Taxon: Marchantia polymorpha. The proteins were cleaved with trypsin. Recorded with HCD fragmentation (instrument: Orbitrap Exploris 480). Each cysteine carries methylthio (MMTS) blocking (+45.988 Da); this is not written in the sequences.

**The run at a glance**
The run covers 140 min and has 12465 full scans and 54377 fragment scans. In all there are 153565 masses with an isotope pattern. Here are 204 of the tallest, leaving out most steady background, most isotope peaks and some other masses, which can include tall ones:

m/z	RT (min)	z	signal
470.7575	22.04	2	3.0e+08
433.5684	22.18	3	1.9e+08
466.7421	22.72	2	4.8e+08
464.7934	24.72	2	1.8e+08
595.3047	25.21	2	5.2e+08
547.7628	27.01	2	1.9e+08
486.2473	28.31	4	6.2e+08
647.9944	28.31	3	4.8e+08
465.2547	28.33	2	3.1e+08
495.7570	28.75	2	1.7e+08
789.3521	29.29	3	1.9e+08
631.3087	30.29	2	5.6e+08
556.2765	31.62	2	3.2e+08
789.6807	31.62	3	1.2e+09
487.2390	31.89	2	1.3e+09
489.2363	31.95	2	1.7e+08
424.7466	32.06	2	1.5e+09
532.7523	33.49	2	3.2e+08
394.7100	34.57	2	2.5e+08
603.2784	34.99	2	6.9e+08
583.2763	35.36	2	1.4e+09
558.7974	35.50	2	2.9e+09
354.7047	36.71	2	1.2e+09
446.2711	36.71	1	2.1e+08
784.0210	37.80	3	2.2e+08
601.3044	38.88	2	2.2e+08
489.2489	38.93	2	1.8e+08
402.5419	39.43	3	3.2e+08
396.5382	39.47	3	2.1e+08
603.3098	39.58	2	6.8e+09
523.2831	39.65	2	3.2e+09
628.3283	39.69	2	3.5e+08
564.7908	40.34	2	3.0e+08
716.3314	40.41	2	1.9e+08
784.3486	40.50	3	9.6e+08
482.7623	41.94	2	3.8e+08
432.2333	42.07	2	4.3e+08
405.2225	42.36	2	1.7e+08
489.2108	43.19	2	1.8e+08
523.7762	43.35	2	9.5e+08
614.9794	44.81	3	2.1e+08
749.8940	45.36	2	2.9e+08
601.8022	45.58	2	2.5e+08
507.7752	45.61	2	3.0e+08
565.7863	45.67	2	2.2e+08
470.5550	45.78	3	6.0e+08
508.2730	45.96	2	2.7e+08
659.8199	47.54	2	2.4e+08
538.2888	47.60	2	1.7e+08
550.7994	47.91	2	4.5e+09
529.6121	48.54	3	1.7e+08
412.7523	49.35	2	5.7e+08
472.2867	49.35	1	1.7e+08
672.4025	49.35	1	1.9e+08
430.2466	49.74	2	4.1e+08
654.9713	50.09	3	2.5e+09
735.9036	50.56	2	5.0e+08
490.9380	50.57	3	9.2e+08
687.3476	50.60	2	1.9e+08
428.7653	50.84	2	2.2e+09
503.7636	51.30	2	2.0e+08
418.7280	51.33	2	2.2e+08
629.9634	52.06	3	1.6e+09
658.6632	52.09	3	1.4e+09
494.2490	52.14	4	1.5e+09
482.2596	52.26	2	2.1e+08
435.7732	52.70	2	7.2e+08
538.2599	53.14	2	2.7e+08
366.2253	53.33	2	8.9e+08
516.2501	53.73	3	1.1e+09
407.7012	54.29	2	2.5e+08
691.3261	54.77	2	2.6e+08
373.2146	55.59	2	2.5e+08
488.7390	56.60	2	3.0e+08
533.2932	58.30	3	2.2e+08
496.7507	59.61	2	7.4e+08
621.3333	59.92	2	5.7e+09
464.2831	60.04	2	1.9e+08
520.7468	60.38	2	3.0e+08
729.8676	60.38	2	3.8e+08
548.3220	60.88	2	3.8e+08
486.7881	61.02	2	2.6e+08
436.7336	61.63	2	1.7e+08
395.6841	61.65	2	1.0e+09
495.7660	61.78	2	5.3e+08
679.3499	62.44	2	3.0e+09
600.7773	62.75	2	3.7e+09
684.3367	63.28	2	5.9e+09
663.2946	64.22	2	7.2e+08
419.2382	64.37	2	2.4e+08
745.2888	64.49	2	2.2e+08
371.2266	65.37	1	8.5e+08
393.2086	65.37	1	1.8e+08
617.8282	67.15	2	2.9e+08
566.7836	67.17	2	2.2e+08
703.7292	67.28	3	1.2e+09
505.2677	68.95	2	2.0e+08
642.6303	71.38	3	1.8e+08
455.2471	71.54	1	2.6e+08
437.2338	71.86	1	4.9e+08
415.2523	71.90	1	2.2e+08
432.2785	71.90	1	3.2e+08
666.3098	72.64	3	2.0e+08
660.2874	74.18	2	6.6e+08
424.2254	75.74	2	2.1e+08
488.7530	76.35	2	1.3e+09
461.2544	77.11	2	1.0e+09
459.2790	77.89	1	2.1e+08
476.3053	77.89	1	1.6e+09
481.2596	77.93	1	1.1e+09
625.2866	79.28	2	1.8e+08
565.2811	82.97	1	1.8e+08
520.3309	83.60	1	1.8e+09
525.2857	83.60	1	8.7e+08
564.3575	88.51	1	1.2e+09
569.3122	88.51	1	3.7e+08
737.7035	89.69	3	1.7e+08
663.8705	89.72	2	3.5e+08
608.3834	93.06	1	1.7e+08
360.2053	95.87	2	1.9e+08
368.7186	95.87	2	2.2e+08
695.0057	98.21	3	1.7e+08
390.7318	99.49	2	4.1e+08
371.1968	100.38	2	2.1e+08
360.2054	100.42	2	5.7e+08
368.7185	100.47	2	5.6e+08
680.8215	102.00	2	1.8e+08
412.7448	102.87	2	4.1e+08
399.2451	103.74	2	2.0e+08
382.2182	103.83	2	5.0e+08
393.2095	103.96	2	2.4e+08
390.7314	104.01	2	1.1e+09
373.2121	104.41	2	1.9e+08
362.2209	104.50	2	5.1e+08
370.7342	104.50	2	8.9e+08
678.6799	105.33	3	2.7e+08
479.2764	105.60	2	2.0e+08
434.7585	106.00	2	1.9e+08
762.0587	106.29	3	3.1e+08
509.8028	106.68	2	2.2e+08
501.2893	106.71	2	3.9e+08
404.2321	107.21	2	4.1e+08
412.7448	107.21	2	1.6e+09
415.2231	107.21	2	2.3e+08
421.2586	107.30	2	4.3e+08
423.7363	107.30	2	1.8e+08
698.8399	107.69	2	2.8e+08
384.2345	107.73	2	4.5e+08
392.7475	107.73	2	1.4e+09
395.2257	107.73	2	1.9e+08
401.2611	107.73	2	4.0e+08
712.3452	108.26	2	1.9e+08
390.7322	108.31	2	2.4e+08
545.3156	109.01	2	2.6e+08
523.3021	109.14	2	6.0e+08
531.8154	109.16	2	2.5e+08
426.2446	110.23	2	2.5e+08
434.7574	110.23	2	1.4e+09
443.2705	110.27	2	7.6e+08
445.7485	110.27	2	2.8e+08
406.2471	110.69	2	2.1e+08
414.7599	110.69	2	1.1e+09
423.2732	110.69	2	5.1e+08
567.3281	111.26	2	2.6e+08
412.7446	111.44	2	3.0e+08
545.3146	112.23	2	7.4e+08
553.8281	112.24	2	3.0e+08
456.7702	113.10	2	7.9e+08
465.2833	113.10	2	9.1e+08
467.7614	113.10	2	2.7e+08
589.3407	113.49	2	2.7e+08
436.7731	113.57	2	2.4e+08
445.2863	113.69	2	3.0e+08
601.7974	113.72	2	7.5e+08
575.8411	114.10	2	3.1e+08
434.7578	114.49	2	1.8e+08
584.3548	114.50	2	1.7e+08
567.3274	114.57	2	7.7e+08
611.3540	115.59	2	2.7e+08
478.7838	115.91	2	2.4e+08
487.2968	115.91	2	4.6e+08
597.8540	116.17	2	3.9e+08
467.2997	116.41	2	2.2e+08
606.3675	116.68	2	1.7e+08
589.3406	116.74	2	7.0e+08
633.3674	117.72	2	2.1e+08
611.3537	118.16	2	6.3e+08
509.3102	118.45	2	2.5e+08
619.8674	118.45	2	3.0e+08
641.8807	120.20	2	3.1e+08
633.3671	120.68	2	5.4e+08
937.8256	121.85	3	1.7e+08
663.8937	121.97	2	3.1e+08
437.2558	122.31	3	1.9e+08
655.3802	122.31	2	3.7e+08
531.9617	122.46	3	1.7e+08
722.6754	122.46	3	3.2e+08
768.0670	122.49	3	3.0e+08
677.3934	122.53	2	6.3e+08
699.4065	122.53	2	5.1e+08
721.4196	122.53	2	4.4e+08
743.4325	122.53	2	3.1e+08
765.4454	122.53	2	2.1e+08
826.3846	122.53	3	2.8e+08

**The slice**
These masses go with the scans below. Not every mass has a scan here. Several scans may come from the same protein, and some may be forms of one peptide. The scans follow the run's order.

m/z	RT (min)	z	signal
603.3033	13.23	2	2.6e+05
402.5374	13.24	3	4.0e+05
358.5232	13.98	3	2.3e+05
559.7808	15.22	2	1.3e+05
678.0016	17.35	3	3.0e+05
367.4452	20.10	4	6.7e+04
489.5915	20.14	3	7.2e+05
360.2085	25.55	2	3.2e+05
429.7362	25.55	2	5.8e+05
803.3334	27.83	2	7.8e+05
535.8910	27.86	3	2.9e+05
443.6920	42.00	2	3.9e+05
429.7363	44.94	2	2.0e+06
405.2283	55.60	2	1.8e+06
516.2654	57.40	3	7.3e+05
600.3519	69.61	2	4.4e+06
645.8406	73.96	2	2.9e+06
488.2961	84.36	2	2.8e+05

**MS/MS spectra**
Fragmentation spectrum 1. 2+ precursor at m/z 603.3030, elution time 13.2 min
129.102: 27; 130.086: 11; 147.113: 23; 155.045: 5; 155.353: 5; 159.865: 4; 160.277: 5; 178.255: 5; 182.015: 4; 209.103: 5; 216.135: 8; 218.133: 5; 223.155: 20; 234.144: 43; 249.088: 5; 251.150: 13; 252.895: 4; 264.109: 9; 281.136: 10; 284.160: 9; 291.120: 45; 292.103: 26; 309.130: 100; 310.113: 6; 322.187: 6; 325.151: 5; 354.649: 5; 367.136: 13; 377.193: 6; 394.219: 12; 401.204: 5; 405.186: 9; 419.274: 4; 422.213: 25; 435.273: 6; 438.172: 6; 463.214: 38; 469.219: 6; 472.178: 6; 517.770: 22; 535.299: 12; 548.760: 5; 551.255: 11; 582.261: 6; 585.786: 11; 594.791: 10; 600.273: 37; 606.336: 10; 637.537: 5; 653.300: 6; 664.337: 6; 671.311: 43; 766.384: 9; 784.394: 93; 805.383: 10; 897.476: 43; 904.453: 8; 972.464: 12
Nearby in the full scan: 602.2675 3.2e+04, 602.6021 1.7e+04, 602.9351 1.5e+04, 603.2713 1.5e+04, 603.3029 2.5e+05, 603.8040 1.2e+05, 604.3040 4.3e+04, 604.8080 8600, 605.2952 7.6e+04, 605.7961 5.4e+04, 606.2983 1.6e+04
Proposed peptides:
1. GNHILAHGGDSK (confident, 99%)
Source protein: non-specific serine/threonine protein kinase (Mp_7g00370, A0AAF6BUQ1)
What each peak is:
309.130	b3
784.394	y8
291.120	b3-H2O
897.476	y9
671.311	y7
234.144	y2
463.214	y5
600.273	y6
129.102	y1-H2O
292.103	b3-NH3
422.213	b4
147.113	y1
517.770	y10^2
223.155	internal HI-CO
251.150	internal HI
367.136	internal HGGD
535.299	b5
394.219	a4
972.464	b10
130.086	y1-NH3
606.336	b6
281.136	a3
594.791	precursor-NH3^2
766.384	y8-H2O
405.186	b4-NH3
216.135	y2-H2O
435.273	internal HILA
582.261	y6-H2O
653.300	y7-H2O
322.187	internal LAH
155.045	b2-NH3
209.103	internal AH

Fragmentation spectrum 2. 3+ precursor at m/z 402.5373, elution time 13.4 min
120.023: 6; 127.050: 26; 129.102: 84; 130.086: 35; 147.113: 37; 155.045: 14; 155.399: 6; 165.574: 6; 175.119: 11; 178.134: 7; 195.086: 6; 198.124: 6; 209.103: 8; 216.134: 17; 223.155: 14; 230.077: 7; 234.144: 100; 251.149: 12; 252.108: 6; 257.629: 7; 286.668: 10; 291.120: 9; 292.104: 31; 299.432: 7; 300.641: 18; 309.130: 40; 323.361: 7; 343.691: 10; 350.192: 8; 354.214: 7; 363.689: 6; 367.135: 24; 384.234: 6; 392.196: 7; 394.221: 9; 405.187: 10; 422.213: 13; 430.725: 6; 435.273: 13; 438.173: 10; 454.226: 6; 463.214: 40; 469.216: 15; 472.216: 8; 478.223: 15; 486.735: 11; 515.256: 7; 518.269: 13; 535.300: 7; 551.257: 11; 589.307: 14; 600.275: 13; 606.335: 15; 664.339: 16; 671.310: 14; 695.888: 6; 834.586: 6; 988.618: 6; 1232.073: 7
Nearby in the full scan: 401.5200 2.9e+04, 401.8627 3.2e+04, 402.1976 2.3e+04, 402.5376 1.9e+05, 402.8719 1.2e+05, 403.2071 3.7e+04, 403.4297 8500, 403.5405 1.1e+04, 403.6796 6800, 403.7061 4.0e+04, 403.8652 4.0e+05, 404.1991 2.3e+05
Same neutral mass as scan 1, in a different charge state and at about the same time. Shared peaks include scan 1's b4, b5, b6, y1, y2, y5, y6 and y7.
Proposed peptides:
1. GNHILAHGGDSK (confident, 99%)
Source protein: non-specific serine/threonine protein kinase (Mp_7g00370, A0AAF6BUQ1)
What each peak is:
234.144	y2
129.102	y1-H2O
463.214	y5
309.130	b3
147.113	y1
130.086	y1-NH3
292.104	b3-NH3
367.135	internal HGGD
300.641	y6^2
216.134	y2-H2O
606.335	b6
478.223	b10-NH3^2
671.310	y7
589.307	b6-NH3
155.045	b2-NH3
223.155	internal HI-CO
600.275	y6
518.269	b5-NH3
422.213	b4
435.273	internal HILA
251.149	internal HI
486.735	b10^2
405.187	b4-NH3
291.120	b3-H2O
394.221	a4
209.103	internal AH
392.196	b8-NH3^2
535.300	b5
230.077	internal GGD
252.108	internal NH
195.086	y4-NH3^2
363.689	b7-NH3^2

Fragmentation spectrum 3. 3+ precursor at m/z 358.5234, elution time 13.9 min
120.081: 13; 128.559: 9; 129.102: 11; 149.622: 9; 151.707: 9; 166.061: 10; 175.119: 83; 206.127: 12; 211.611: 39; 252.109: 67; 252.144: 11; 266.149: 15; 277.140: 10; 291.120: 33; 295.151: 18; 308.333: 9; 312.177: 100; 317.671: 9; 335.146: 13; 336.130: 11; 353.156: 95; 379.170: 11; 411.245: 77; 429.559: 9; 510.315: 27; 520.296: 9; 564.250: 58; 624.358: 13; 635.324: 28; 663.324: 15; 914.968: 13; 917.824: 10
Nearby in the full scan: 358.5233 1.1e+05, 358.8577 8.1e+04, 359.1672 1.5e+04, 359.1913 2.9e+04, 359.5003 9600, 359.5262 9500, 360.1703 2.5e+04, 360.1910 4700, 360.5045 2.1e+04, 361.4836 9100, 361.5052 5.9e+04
Proposed peptides:
1. HNTPNVVHR (confident, 99%)
Source protein: NTF2 domain-containing protein (AXG93_1593s1500, A0A176WNK1)
What each peak is:
312.177	y2
353.156	b3
175.119	y1
411.245	y3
252.109	b2
564.250	b5
635.324	a6
510.315	y4
295.151	y2-NH3
663.324	b6
624.358	y5
335.146	b3-H2O
206.127	y3^2
336.130	b3-NH3

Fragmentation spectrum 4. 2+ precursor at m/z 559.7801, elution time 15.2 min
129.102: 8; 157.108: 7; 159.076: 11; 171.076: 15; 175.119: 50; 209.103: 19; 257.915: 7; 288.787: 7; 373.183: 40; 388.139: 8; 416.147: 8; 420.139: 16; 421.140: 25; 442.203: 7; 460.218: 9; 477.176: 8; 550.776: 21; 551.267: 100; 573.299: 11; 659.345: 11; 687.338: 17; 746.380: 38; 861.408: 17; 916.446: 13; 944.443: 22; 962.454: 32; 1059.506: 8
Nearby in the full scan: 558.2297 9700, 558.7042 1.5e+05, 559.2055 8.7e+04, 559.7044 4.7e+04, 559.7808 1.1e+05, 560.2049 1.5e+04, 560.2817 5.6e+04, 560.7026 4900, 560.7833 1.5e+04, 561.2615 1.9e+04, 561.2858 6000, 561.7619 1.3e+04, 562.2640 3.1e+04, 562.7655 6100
Proposed peptides:
1. RTDSLNQER (confident, 99%)
Source protein: non-specific serine/threonine protein kinase (Mp_7g00370, A0AAF6BUQ1)
What each peak is:
551.267	precursor-NH3^2
175.119	y1
373.183	b3
746.380	y6
962.454	y8
944.443	b8
550.776	precursor-H2O^2
687.338	b6
861.408	y7
916.446	a8
659.345	y5
573.299	b5
460.218	b4
157.108	y1-H2O
442.203	b4-H2O

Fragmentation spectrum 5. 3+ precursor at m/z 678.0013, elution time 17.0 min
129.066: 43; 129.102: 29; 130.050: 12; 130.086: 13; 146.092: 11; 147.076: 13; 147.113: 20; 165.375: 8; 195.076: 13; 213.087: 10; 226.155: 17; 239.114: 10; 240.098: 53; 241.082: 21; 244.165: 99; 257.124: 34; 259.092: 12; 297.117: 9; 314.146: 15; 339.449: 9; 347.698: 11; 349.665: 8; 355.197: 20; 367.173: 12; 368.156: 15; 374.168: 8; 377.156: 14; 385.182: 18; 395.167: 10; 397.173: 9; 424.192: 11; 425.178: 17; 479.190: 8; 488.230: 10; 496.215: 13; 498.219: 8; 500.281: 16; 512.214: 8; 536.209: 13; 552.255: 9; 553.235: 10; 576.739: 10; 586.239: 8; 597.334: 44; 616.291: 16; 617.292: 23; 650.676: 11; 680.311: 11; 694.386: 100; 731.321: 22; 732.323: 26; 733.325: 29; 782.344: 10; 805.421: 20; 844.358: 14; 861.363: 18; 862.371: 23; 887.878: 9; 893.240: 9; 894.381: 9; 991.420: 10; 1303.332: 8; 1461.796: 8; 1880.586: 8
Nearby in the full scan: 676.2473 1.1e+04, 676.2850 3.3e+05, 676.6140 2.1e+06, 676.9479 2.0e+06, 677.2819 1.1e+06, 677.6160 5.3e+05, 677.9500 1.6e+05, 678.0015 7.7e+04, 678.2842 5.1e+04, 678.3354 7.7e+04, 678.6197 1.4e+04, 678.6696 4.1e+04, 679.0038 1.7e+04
Proposed peptides:
1. QQGQQQQQQQQPPPQQK (probable, 90%)
Source protein: non-specific serine/threonine protein kinase (Mp_7g00370, A0AAF6BUQ1)
What each peak is:
694.386	y6
240.098	b2-NH3
597.334	y5
257.124	b2
129.102	y1-H2O
147.113	y1
805.421	y7-NH3
385.182	internal QQQ
425.178	b4-NH3
500.281	y4
314.146	b3
130.086	y1-NH3
680.311	b6-H2O
347.698	y6^2
424.192	b4-H2O
239.114	b2-H2O
553.235	b5-NH3
552.255	b5-H2O
297.117	b3-NH3

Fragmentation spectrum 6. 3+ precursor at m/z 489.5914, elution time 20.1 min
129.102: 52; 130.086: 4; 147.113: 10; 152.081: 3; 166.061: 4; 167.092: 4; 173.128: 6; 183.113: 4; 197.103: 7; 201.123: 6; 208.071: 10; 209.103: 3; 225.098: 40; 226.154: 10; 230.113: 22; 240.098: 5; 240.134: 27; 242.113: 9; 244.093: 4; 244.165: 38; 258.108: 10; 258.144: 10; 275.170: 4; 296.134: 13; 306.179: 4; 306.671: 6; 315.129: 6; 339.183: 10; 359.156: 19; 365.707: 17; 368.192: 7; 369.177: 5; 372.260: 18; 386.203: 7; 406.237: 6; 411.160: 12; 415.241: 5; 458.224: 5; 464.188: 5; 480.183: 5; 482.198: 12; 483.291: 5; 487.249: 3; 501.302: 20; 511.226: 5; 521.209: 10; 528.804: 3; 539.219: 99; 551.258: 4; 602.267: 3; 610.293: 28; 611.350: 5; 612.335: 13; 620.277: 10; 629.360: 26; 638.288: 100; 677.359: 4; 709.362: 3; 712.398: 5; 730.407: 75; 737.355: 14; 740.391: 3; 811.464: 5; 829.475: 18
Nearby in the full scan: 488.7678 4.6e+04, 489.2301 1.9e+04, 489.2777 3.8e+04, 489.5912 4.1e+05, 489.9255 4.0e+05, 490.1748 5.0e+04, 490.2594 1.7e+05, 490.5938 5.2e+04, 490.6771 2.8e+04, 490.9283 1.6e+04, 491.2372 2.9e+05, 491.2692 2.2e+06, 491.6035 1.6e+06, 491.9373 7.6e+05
Proposed peptides:
1. SHADAGVVTQEKPK (confident, 99%)
Source protein: ACT domain-containing protein (AXG93_3491s1010, A0A176VPN1)
What each peak is:
638.288	b7
539.219	b6
730.407	y6
129.102	y1-H2O
225.098	b2
244.165	y2
610.293	a7
240.134	internal EK-H2O
629.360	y5
230.113	internal TQ
501.302	y4
359.156	internal TQE
372.260	y3
829.475	y7
365.707	y6^2
737.355	b8
612.335	y5-NH3
296.134	b3
411.160	b4
482.198	b5
620.277	b7-H2O
521.209	b6-H2O
226.154	y2-H2O
147.113	y1
258.144	internal EK
258.108	internal QE
386.203	internal QEK
197.103	a2
368.192	internal QEK-H2O
201.123	internal VT
306.671	y5-NH3^2
315.129	internal ADAG
173.128	internal VT-CO
406.237	y7-H2O^2
611.350	y5-H2O
458.224	internal VTQE
811.464	y7-H2O
415.241	y7^2
483.291	y4-H2O
712.398	y6-H2O
464.188	b5-H2O
369.177	b8^2
511.226	a6
240.098	internal QE-H2O
130.086	y1-NH3
306.179	y5-H2O^2
244.093	internal DAG
183.113	internal VT-H2O
709.362	a8
487.249	internal TQEK
209.103	internal HA
528.804	y10^2

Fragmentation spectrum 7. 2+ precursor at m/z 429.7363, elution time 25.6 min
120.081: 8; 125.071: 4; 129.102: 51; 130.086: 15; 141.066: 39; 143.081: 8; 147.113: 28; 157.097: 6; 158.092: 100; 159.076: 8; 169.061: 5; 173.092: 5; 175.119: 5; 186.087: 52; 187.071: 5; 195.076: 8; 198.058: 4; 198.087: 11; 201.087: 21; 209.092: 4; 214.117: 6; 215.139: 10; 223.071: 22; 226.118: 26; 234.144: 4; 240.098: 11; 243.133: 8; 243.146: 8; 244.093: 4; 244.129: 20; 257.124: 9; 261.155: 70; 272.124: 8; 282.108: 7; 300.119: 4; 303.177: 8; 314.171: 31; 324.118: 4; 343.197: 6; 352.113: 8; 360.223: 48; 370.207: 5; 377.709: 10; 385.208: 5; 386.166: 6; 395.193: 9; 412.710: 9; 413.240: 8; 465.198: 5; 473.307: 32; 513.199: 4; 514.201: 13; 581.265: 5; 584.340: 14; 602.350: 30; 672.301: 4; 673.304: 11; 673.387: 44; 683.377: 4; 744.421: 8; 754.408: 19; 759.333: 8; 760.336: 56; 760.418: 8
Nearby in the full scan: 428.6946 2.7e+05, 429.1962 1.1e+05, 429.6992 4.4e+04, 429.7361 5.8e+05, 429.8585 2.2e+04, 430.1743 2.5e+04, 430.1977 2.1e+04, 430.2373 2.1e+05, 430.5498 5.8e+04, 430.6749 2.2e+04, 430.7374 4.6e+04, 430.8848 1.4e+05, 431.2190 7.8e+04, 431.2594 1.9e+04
Proposed peptides:
1. NAAEIVNK (confident, 99%)
Source protein: ERBB-3 BINDING PROTEIN 1 (AXG93_1774s1310, A0A176W361)
What each peak is:
158.092	a2
261.155	y2
186.087	b2
129.102	y1-H2O
360.223	y3
673.387	y6
473.307	y4
314.171	internal AEI
602.350	y5
147.113	y1
201.087	internal AE
244.129	y2-NH3
130.086	y1-NH3
584.340	y5-H2O
240.098	b3-NH3
215.139	internal EI-CO
257.124	b3
243.133	internal EI
143.081	internal AA
744.421	y7
243.146	y2-H2O
413.240	internal AEIV
272.124	internal AAE
343.197	y3-NH3
214.117	internal VN
386.166	b4
385.208	internal AAEI
173.092	internal AE-CO
169.061	b2-NH3

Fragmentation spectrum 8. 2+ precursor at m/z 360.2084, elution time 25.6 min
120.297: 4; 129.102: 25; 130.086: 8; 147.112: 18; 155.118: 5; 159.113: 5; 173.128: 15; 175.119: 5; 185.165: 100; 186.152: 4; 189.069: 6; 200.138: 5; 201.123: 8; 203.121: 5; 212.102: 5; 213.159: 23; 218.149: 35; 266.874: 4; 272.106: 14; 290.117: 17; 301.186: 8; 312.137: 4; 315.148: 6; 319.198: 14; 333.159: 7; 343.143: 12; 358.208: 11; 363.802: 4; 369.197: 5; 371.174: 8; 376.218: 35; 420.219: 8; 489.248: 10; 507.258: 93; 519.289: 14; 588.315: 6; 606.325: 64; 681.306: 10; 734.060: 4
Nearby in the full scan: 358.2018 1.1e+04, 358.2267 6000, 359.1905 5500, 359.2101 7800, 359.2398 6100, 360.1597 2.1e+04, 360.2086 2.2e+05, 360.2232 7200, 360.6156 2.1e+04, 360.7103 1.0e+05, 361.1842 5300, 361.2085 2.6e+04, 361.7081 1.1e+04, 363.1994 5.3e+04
Proposed peptides:
1. IVMGTAK (confident, 99%)
Source protein: non-specific serine/threonine protein kinase (Mp_7g00370, A0AAF6BUQ1)
What each peak is:
185.165	a2
507.258	y5
606.325	y6
376.218	y4
218.149	y2
129.102	y1-H2O
213.159	b2
147.112	y1
290.117	internal MGT
272.106	internal MGT-H2O
319.198	y3
358.208	y4-H2O
489.248	y5-H2O
130.086	y1-NH3
301.186	y3-H2O
201.123	y2-NH3
588.315	y6-H2O
189.069	internal MG
200.138	y2-H2O

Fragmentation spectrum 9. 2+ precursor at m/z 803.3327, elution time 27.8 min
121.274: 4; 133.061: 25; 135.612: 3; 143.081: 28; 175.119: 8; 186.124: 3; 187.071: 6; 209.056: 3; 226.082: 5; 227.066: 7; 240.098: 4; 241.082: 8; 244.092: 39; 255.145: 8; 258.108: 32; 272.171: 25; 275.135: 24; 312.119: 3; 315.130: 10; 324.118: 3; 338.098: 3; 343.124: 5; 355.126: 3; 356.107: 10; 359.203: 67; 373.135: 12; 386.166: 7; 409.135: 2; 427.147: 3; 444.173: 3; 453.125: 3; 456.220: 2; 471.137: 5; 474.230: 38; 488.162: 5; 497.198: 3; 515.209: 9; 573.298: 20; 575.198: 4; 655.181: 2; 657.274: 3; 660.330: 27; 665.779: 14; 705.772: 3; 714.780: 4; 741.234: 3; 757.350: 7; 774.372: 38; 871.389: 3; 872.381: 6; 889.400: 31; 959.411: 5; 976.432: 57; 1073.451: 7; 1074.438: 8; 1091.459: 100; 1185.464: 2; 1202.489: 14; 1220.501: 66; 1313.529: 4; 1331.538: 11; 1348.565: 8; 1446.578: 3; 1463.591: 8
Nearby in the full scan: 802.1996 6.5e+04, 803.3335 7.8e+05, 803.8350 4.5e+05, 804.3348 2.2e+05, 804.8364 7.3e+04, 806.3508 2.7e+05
Proposed peptides:
1. AADQEDSDNSVDSPR (confident, 99%)
Source protein: non-specific serine/threonine protein kinase (Mp_7g00370, A0AAF6BUQ1)
What each peak is:
1091.459	y10
359.203	y3
1220.501	y11
976.432	y9
244.092	internal DQ
774.372	y7
474.230	y4
258.108	b3
889.400	y8
143.081	b2
660.330	y6
272.171	y2
573.298	y5
1202.489	y11-H2O
665.779	y12-H2O^2
373.135	internal DQE
1331.538	y12-NH3
315.130	internal ADQ
515.209	b5
255.145	y2-NH3
1463.591	y13
1348.565	y12
1074.438	y10-NH3
175.119	y1
757.350	y7-NH3
386.166	b4
1073.451	y10-H2O
187.071	internal AD
872.381	y8-NH3
488.162	internal DQED
959.411	y9-NH3
240.098	b3-H2O
355.126	internal DQE-H2O
444.173	internal ADQE
497.198	b5-H2O
871.389	y8-H2O
456.220	y4-H2O

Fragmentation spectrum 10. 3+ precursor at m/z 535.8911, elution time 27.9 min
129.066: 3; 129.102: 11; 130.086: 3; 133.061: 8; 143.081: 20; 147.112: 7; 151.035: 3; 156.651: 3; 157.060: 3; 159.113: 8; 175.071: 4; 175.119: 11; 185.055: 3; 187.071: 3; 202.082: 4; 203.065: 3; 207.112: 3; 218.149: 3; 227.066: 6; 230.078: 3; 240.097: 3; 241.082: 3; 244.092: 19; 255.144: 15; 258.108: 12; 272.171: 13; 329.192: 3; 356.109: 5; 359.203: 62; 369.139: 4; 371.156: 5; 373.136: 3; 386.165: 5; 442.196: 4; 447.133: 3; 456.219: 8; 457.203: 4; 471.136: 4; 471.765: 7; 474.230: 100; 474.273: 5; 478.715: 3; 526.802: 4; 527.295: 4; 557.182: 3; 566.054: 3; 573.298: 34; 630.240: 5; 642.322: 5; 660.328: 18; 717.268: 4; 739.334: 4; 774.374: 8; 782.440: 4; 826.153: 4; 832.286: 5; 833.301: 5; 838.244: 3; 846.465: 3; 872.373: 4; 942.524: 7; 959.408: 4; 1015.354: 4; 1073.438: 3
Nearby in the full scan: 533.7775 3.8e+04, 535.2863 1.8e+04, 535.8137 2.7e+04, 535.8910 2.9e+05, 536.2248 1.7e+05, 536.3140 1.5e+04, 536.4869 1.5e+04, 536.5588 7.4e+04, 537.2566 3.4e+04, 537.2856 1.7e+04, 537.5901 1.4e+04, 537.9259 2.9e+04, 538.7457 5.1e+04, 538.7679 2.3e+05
Same neutral mass as scan 9, in a different charge state and at about the same time. Recurring here: that scan's b4, y1, y2, y3, y4, y5, y6 and y7.
Proposed peptides:
1. AADQEDSDNSVDSPR (confident, 99%)
Source protein: non-specific serine/threonine protein kinase (Mp_7g00370, A0AAF6BUQ1)
What each peak is:
474.230	y4
359.203	y3
573.298	y5
143.081	b2
244.092	internal DQ
660.328	y6
255.144	y2-NH3
272.171	y2
258.108	b3
175.119	y1
774.374	y7
456.219	y4-H2O
630.240	b6
832.286	b8
386.165	b4
642.322	y6-H2O
369.139	b4-NH3
1015.354	b10-H2O
959.408	y9-NH3
872.373	y8-NH3
457.203	y4-NH3
175.071	internal DS-CO
717.268	b7
202.082	internal NS
185.055	internal DS-H2O
373.136	internal DQE
447.133	internal EDSD
203.065	internal DS
1073.438	y10-H2O
187.071	internal AD
240.097	b3-H2O
230.078	internal DN

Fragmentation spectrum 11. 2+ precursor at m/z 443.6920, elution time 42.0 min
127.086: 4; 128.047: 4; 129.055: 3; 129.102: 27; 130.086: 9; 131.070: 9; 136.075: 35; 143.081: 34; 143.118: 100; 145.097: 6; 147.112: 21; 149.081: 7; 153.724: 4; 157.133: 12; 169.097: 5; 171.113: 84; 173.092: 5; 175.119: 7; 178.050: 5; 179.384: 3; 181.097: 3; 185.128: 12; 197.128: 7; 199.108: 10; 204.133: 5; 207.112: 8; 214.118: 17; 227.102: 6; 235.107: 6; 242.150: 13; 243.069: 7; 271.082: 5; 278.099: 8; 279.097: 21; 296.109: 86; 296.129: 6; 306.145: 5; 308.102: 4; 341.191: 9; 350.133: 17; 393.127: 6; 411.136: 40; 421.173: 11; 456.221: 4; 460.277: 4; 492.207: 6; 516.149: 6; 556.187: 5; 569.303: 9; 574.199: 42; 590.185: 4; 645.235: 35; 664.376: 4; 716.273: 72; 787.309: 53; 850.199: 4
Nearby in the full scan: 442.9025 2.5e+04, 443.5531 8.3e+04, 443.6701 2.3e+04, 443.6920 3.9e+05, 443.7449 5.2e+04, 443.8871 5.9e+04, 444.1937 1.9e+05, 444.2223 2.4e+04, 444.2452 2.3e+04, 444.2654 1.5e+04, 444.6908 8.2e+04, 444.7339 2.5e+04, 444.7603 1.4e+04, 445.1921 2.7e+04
Proposed peptides:
1. VAAAYDCK (confident, 99%)
Source protein: ERBB-3 BINDING PROTEIN 1 (AXG93_1774s1310, A0A176W361)
What each peak is:
143.118	a2
296.109	y2
171.113	b2
716.273	y6
787.309	y7
574.199	y4
411.136	y3
645.235	y5
136.075	Imm-Y
143.081	internal AA
129.102	y1-H2O
147.112	y1
279.097	internal YD
350.133	internal AYD
214.118	internal AAA
242.150	b3
421.173	internal AAYD
130.086	y1-NH3
278.099	y2-H2O
207.112	internal AY-CO
393.127	y3-H2O
235.107	internal AY
556.187	y4-H2O
306.145	internal AAY

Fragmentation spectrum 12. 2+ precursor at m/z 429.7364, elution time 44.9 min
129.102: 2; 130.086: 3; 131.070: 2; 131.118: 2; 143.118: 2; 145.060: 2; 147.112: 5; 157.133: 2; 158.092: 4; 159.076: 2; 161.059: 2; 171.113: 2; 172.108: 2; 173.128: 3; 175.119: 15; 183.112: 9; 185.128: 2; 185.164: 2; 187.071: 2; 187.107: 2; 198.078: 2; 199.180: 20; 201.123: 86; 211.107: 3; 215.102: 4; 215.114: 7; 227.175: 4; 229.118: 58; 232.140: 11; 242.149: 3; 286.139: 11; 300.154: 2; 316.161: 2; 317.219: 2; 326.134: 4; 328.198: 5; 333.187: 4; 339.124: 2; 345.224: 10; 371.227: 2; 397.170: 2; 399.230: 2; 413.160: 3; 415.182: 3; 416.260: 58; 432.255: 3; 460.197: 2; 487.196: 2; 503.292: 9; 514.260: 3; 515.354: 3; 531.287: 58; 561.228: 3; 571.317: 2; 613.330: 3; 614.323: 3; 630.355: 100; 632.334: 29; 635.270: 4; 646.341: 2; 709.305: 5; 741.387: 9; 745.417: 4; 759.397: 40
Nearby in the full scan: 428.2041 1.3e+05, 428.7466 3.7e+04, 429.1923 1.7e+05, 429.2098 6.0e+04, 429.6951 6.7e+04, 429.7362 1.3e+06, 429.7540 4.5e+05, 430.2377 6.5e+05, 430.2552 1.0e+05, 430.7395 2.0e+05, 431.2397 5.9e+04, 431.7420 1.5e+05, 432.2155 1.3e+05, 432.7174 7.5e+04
Proposed peptides:
1. VEVDAIGR (confident, 99%)
Source protein: non-specific serine/threonine protein kinase (Mp_7g00370, A0AAF6BUQ1)
What each peak is:
630.355	y6
201.123	a2
229.118	b2
416.260	y4
531.287	y5
759.397	y7
175.119	y1
286.139	internal VDA
232.140	y2
345.224	y3
741.387	y7-H2O
215.114	y2-NH3
328.198	y3-NH3
215.102	internal VD
158.092	y1-NH3
211.107	b2-H2O
415.182	internal EVDA
613.330	y6-NH3
242.149	internal AIG
300.154	internal DAI
399.230	y4-NH3
157.133	internal AI-CO
187.107	internal VD-CO
187.071	internal DA
159.076	internal DA-CO
171.113	internal IG
143.118	internal IG-CO
185.128	internal AI

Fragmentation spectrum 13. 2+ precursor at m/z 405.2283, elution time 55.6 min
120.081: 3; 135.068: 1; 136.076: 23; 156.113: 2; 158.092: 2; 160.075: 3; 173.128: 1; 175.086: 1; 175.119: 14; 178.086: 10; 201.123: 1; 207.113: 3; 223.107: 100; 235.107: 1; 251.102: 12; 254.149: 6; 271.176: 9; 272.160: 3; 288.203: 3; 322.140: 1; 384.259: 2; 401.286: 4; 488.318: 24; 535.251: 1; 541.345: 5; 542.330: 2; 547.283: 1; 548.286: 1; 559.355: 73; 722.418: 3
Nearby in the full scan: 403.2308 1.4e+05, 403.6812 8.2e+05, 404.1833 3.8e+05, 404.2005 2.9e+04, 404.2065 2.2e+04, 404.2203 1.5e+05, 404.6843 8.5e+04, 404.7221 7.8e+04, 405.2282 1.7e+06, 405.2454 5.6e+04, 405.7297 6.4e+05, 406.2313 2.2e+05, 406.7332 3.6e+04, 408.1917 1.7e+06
Proposed peptides:
1. SYASILR (confident, 99%)
Source protein: NTF2 domain-containing protein (AXG93_1593s1500, A0A176WNK1)
What each peak is:
223.107	a2
559.355	y5
488.318	y4
136.076	Imm-Y
175.119	y1
251.102	b2
271.176	y2-NH3
254.149	internal ASI-H2O
541.345	y5-H2O
401.286	y3
272.160	internal ASI
722.418	y6
288.203	y2
207.113	internal YA-CO
158.092	y1-NH3
542.330	y5-NH3
384.259	y3-NH3
201.123	internal SI
235.107	internal YA
173.128	internal SI-CO
322.140	b3

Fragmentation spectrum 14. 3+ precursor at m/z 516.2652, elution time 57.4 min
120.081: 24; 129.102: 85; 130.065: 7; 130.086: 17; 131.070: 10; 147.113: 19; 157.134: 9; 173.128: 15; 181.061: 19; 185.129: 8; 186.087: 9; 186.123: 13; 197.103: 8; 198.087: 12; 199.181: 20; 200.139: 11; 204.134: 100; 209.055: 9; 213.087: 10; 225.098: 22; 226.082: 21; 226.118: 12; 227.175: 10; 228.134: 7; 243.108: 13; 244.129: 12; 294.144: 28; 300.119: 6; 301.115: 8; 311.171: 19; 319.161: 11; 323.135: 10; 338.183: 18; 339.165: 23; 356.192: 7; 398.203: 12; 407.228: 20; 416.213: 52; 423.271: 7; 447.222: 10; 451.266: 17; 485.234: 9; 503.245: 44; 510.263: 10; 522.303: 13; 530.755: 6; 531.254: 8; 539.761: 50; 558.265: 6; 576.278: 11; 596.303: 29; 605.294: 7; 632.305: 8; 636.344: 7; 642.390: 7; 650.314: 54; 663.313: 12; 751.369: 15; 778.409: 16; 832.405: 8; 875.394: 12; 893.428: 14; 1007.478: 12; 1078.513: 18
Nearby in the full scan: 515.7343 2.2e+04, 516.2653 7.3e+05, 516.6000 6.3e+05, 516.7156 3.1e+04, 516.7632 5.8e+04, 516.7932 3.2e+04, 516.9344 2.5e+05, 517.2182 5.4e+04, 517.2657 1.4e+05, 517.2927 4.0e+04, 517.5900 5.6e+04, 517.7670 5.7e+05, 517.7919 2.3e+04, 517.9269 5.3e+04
Proposed peptides:
1. QNLLANDKFSPDGK (confident, 99%)
Source protein: non-specific serine/threonine protein kinase (Mp_7g00370, A0AAF6BUQ1)
What each peak is:
204.134	y2
129.102	y1-H2O
650.314	y6
416.213	y4
539.761	y10^2
503.245	y5
596.303	y11^2
120.081	Imm-F
339.165	b3-NH3
225.098	b2-H2O
226.082	b2-NH3
199.181	internal LL-CO
147.113	y1
1078.513	y10
338.183	b3-H2O
130.086	y1-NH3
451.266	b4-H2O
778.409	y7
751.369	b7-H2O
893.428	y8
186.123	y2-H2O
243.108	b2
522.303	b5-H2O
1007.478	y9
244.129	internal DK
398.203	y4-H2O
319.161	y3
200.139	internal NL-CO
213.087	internal PD
447.222	y8^2
227.175	internal LL
510.263	precursor-H2O^3
485.234	y5-H2O
157.134	internal LA-CO
186.087	internal AN
632.305	y6-H2O
301.115	internal AND
185.129	internal LA
228.134	internal NL
356.192	b3
636.344	b6-H2O
300.119	internal SPD
530.755	y10-H2O^2

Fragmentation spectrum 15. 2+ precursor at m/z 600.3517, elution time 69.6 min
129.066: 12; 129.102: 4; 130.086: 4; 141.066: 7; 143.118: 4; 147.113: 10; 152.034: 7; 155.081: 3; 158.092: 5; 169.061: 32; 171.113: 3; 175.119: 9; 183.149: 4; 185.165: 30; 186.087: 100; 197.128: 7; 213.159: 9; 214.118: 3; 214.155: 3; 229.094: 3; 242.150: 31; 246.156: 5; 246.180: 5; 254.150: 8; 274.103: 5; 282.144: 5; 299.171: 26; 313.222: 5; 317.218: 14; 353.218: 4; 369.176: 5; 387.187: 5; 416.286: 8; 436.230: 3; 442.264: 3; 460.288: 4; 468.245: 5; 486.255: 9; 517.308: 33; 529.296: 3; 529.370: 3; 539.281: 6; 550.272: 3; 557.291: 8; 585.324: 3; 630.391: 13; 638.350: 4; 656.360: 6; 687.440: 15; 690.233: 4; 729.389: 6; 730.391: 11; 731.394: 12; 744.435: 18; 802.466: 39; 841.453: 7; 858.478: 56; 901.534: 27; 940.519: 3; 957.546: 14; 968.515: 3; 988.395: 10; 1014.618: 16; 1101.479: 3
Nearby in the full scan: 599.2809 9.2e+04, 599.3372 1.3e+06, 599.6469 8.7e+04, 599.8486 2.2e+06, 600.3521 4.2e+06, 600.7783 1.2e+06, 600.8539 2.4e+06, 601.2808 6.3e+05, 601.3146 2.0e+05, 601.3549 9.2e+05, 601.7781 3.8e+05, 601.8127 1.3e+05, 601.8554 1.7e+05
Proposed peptides:
1. GQLVDGTLVAVK (confident, 99%)
Source protein: non-specific serine/threonine protein kinase (Mp_7g00370, A0AAF6BUQ1)
What each peak is:
186.087	b2
802.466	y8
169.061	b2-NH3
242.150	internal QL
185.165	internal LV-CO
901.534	y9
299.171	b3
1014.618	y10
687.440	y7
317.218	y3
147.113	y1
213.159	internal LV
416.286	y4
387.187	internal DGTL
274.103	internal DGT
282.144	b3-NH3
246.180	y2
158.092	a2
130.086	y1-NH3
129.102	y1-H2O
143.118	internal VA-CO
529.370	y5
171.113	internal VA
442.264	y9-H2O^2
214.155	internal QL-CO

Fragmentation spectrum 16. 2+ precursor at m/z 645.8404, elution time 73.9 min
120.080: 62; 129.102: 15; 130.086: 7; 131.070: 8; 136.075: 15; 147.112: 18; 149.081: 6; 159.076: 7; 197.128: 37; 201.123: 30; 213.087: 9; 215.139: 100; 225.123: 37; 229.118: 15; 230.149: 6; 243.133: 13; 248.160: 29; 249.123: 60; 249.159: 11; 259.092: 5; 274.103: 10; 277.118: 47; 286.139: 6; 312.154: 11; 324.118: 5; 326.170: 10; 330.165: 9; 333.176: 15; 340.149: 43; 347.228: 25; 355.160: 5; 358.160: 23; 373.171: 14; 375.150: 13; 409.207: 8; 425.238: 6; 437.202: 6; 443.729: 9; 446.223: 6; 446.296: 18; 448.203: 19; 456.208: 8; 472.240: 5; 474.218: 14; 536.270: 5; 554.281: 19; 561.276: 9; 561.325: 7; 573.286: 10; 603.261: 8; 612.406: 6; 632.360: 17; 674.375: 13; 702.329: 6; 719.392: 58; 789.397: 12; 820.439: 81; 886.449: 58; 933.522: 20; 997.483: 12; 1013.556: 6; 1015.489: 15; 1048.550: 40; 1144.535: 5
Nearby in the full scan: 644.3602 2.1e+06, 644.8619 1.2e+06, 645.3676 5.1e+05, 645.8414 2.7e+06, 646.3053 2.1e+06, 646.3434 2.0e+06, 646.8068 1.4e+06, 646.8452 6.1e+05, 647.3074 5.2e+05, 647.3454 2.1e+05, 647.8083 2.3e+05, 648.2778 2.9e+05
Proposed peptides:
1. ELDLTSADVVTK (confident, 99%)
Source protein: ERBB-3 BINDING PROTEIN 1 (AXG93_1774s1310, A0A176W361)
What each peak is:
215.139	a2
820.439	y8
719.392	y7
340.149	b3-H2O
1048.550	y10
225.123	b2-H2O
201.123	internal VT
248.160	y2
347.228	y3
358.160	b3
933.522	y9
554.281	b5-H2O
446.296	y4
147.112	y1
632.360	y6
129.102	y1-H2O
229.118	internal LD
373.171	internal SADV
375.150	internal TSAD
243.133	b2
274.103	internal SAD
330.165	a3
130.086	y1-NH3
561.325	y5
159.076	internal SA
230.149	y2-H2O
286.139	internal ADV

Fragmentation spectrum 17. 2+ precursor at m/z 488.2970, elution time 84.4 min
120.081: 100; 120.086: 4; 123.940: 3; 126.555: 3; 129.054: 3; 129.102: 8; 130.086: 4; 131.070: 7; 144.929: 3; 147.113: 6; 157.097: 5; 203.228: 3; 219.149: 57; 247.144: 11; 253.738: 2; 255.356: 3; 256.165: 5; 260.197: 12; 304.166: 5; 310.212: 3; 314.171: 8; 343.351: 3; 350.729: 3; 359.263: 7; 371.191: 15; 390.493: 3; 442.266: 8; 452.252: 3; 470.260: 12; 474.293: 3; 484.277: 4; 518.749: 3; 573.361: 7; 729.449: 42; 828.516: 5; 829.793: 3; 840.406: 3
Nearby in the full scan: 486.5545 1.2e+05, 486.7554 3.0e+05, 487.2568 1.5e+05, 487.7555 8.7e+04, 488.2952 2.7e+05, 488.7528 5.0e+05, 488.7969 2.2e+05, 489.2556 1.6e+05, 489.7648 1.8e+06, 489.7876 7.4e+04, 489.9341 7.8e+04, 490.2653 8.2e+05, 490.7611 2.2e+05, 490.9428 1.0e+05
Proposed peptides:
1. FVGVVDVLK (confident, 99%)
Source protein: ACT domain-containing protein (AXG93_3491s1010, A0A176VPN1)
What each peak is:
120.081	Imm-F
219.149	a2
729.449	y7
371.191	internal GVVD
260.197	y2
247.144	b2
129.102	y1-H2O
314.171	internal VVD
359.263	y3
573.361	y5
147.113	y1
828.516	y8
304.166	b3
256.165	internal VGV
157.097	internal VG
130.086	y1-NH3
474.293	y4

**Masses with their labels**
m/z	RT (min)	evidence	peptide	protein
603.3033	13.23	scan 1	GNHILAHGGDSK	non-specific serine/threonine protein kinase (A0AAF6BUQ1)
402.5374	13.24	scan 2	GNHILAHGGDSK	non-specific serine/threonine protein kinase (A0AAF6BUQ1)
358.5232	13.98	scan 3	HNTPNVVHR	NTF2 domain-containing protein (A0A176WNK1)
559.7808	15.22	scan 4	RTDSLNQER	non-specific serine/threonine protein kinase (A0AAF6BUQ1)
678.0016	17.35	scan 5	QQGQQQQQQQQPPPQQK	non-specific serine/threonine protein kinase (A0AAF6BUQ1)
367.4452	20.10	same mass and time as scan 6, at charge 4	SHADAGVVTQEKPK	ACT domain-containing protein (A0A176VPN1)
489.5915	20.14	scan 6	SHADAGVVTQEKPK	ACT domain-containing protein (A0A176VPN1)
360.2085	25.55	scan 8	IVMGTAK	non-specific serine/threonine protein kinase (A0AAF6BUQ1)
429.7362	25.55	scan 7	NAAEIVNK	ERBB-3 BINDING PROTEIN 1 (A0A176W361)
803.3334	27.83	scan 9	AADQEDSDNSVDSPR	non-specific serine/threonine protein kinase (A0AAF6BUQ1)
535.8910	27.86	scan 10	AADQEDSDNSVDSPR	non-specific serine/threonine protein kinase (A0AAF6BUQ1)
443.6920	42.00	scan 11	VAAAYDCK	ERBB-3 BINDING PROTEIN 1 (A0A176W361)
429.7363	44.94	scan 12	VEVDAIGR	non-specific serine/threonine protein kinase (A0AAF6BUQ1)
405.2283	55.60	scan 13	SYASILR	NTF2 domain-containing protein (A0A176WNK1)
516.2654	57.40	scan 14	QNLLANDKFSPDGK	non-specific serine/threonine protein kinase (A0AAF6BUQ1)
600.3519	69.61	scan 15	GQLVDGTLVAVK	non-specific serine/threonine protein kinase (A0AAF6BUQ1)
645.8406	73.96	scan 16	ELDLTSADVVTK	ERBB-3 BINDING PROTEIN 1 (A0A176W361)
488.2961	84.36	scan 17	FVGVVDVLK	ACT domain-containing protein (A0A176VPN1)

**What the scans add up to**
- Scans 1, 2, 4, 5, 8, 9, 10, 12, 14 and 15: 8 peptides of non-specific serine/threonine protein kinase (Mp_7g00370, A0AAF6BUQ1). These scans cover residues 116-132, 155-168, 218-229, 306-317, 333-340, 394-400, 590-598 and 614-628 of its 641 residues.
- Scans 3 and 13: 2 peptides of NTF2 domain-containing protein (AXG93_1593s1500, A0A176WNK1). These scans cover residues 31-39 and 251-257 of its 523 residues.
- Scans 6 and 17: 2 peptides of ACT domain-containing protein (AXG93_3491s1010, A0A176VPN1). These scans cover residues 76-89 and 860-868 of its 937 residues.
- Scans 7, 11 and 16: 3 peptides of ERBB-3 BINDING PROTEIN 1 (AXG93_1774s1310, A0A176W361). These scans cover residues 11-22, 25-32 and 184-191 of its 406 residues.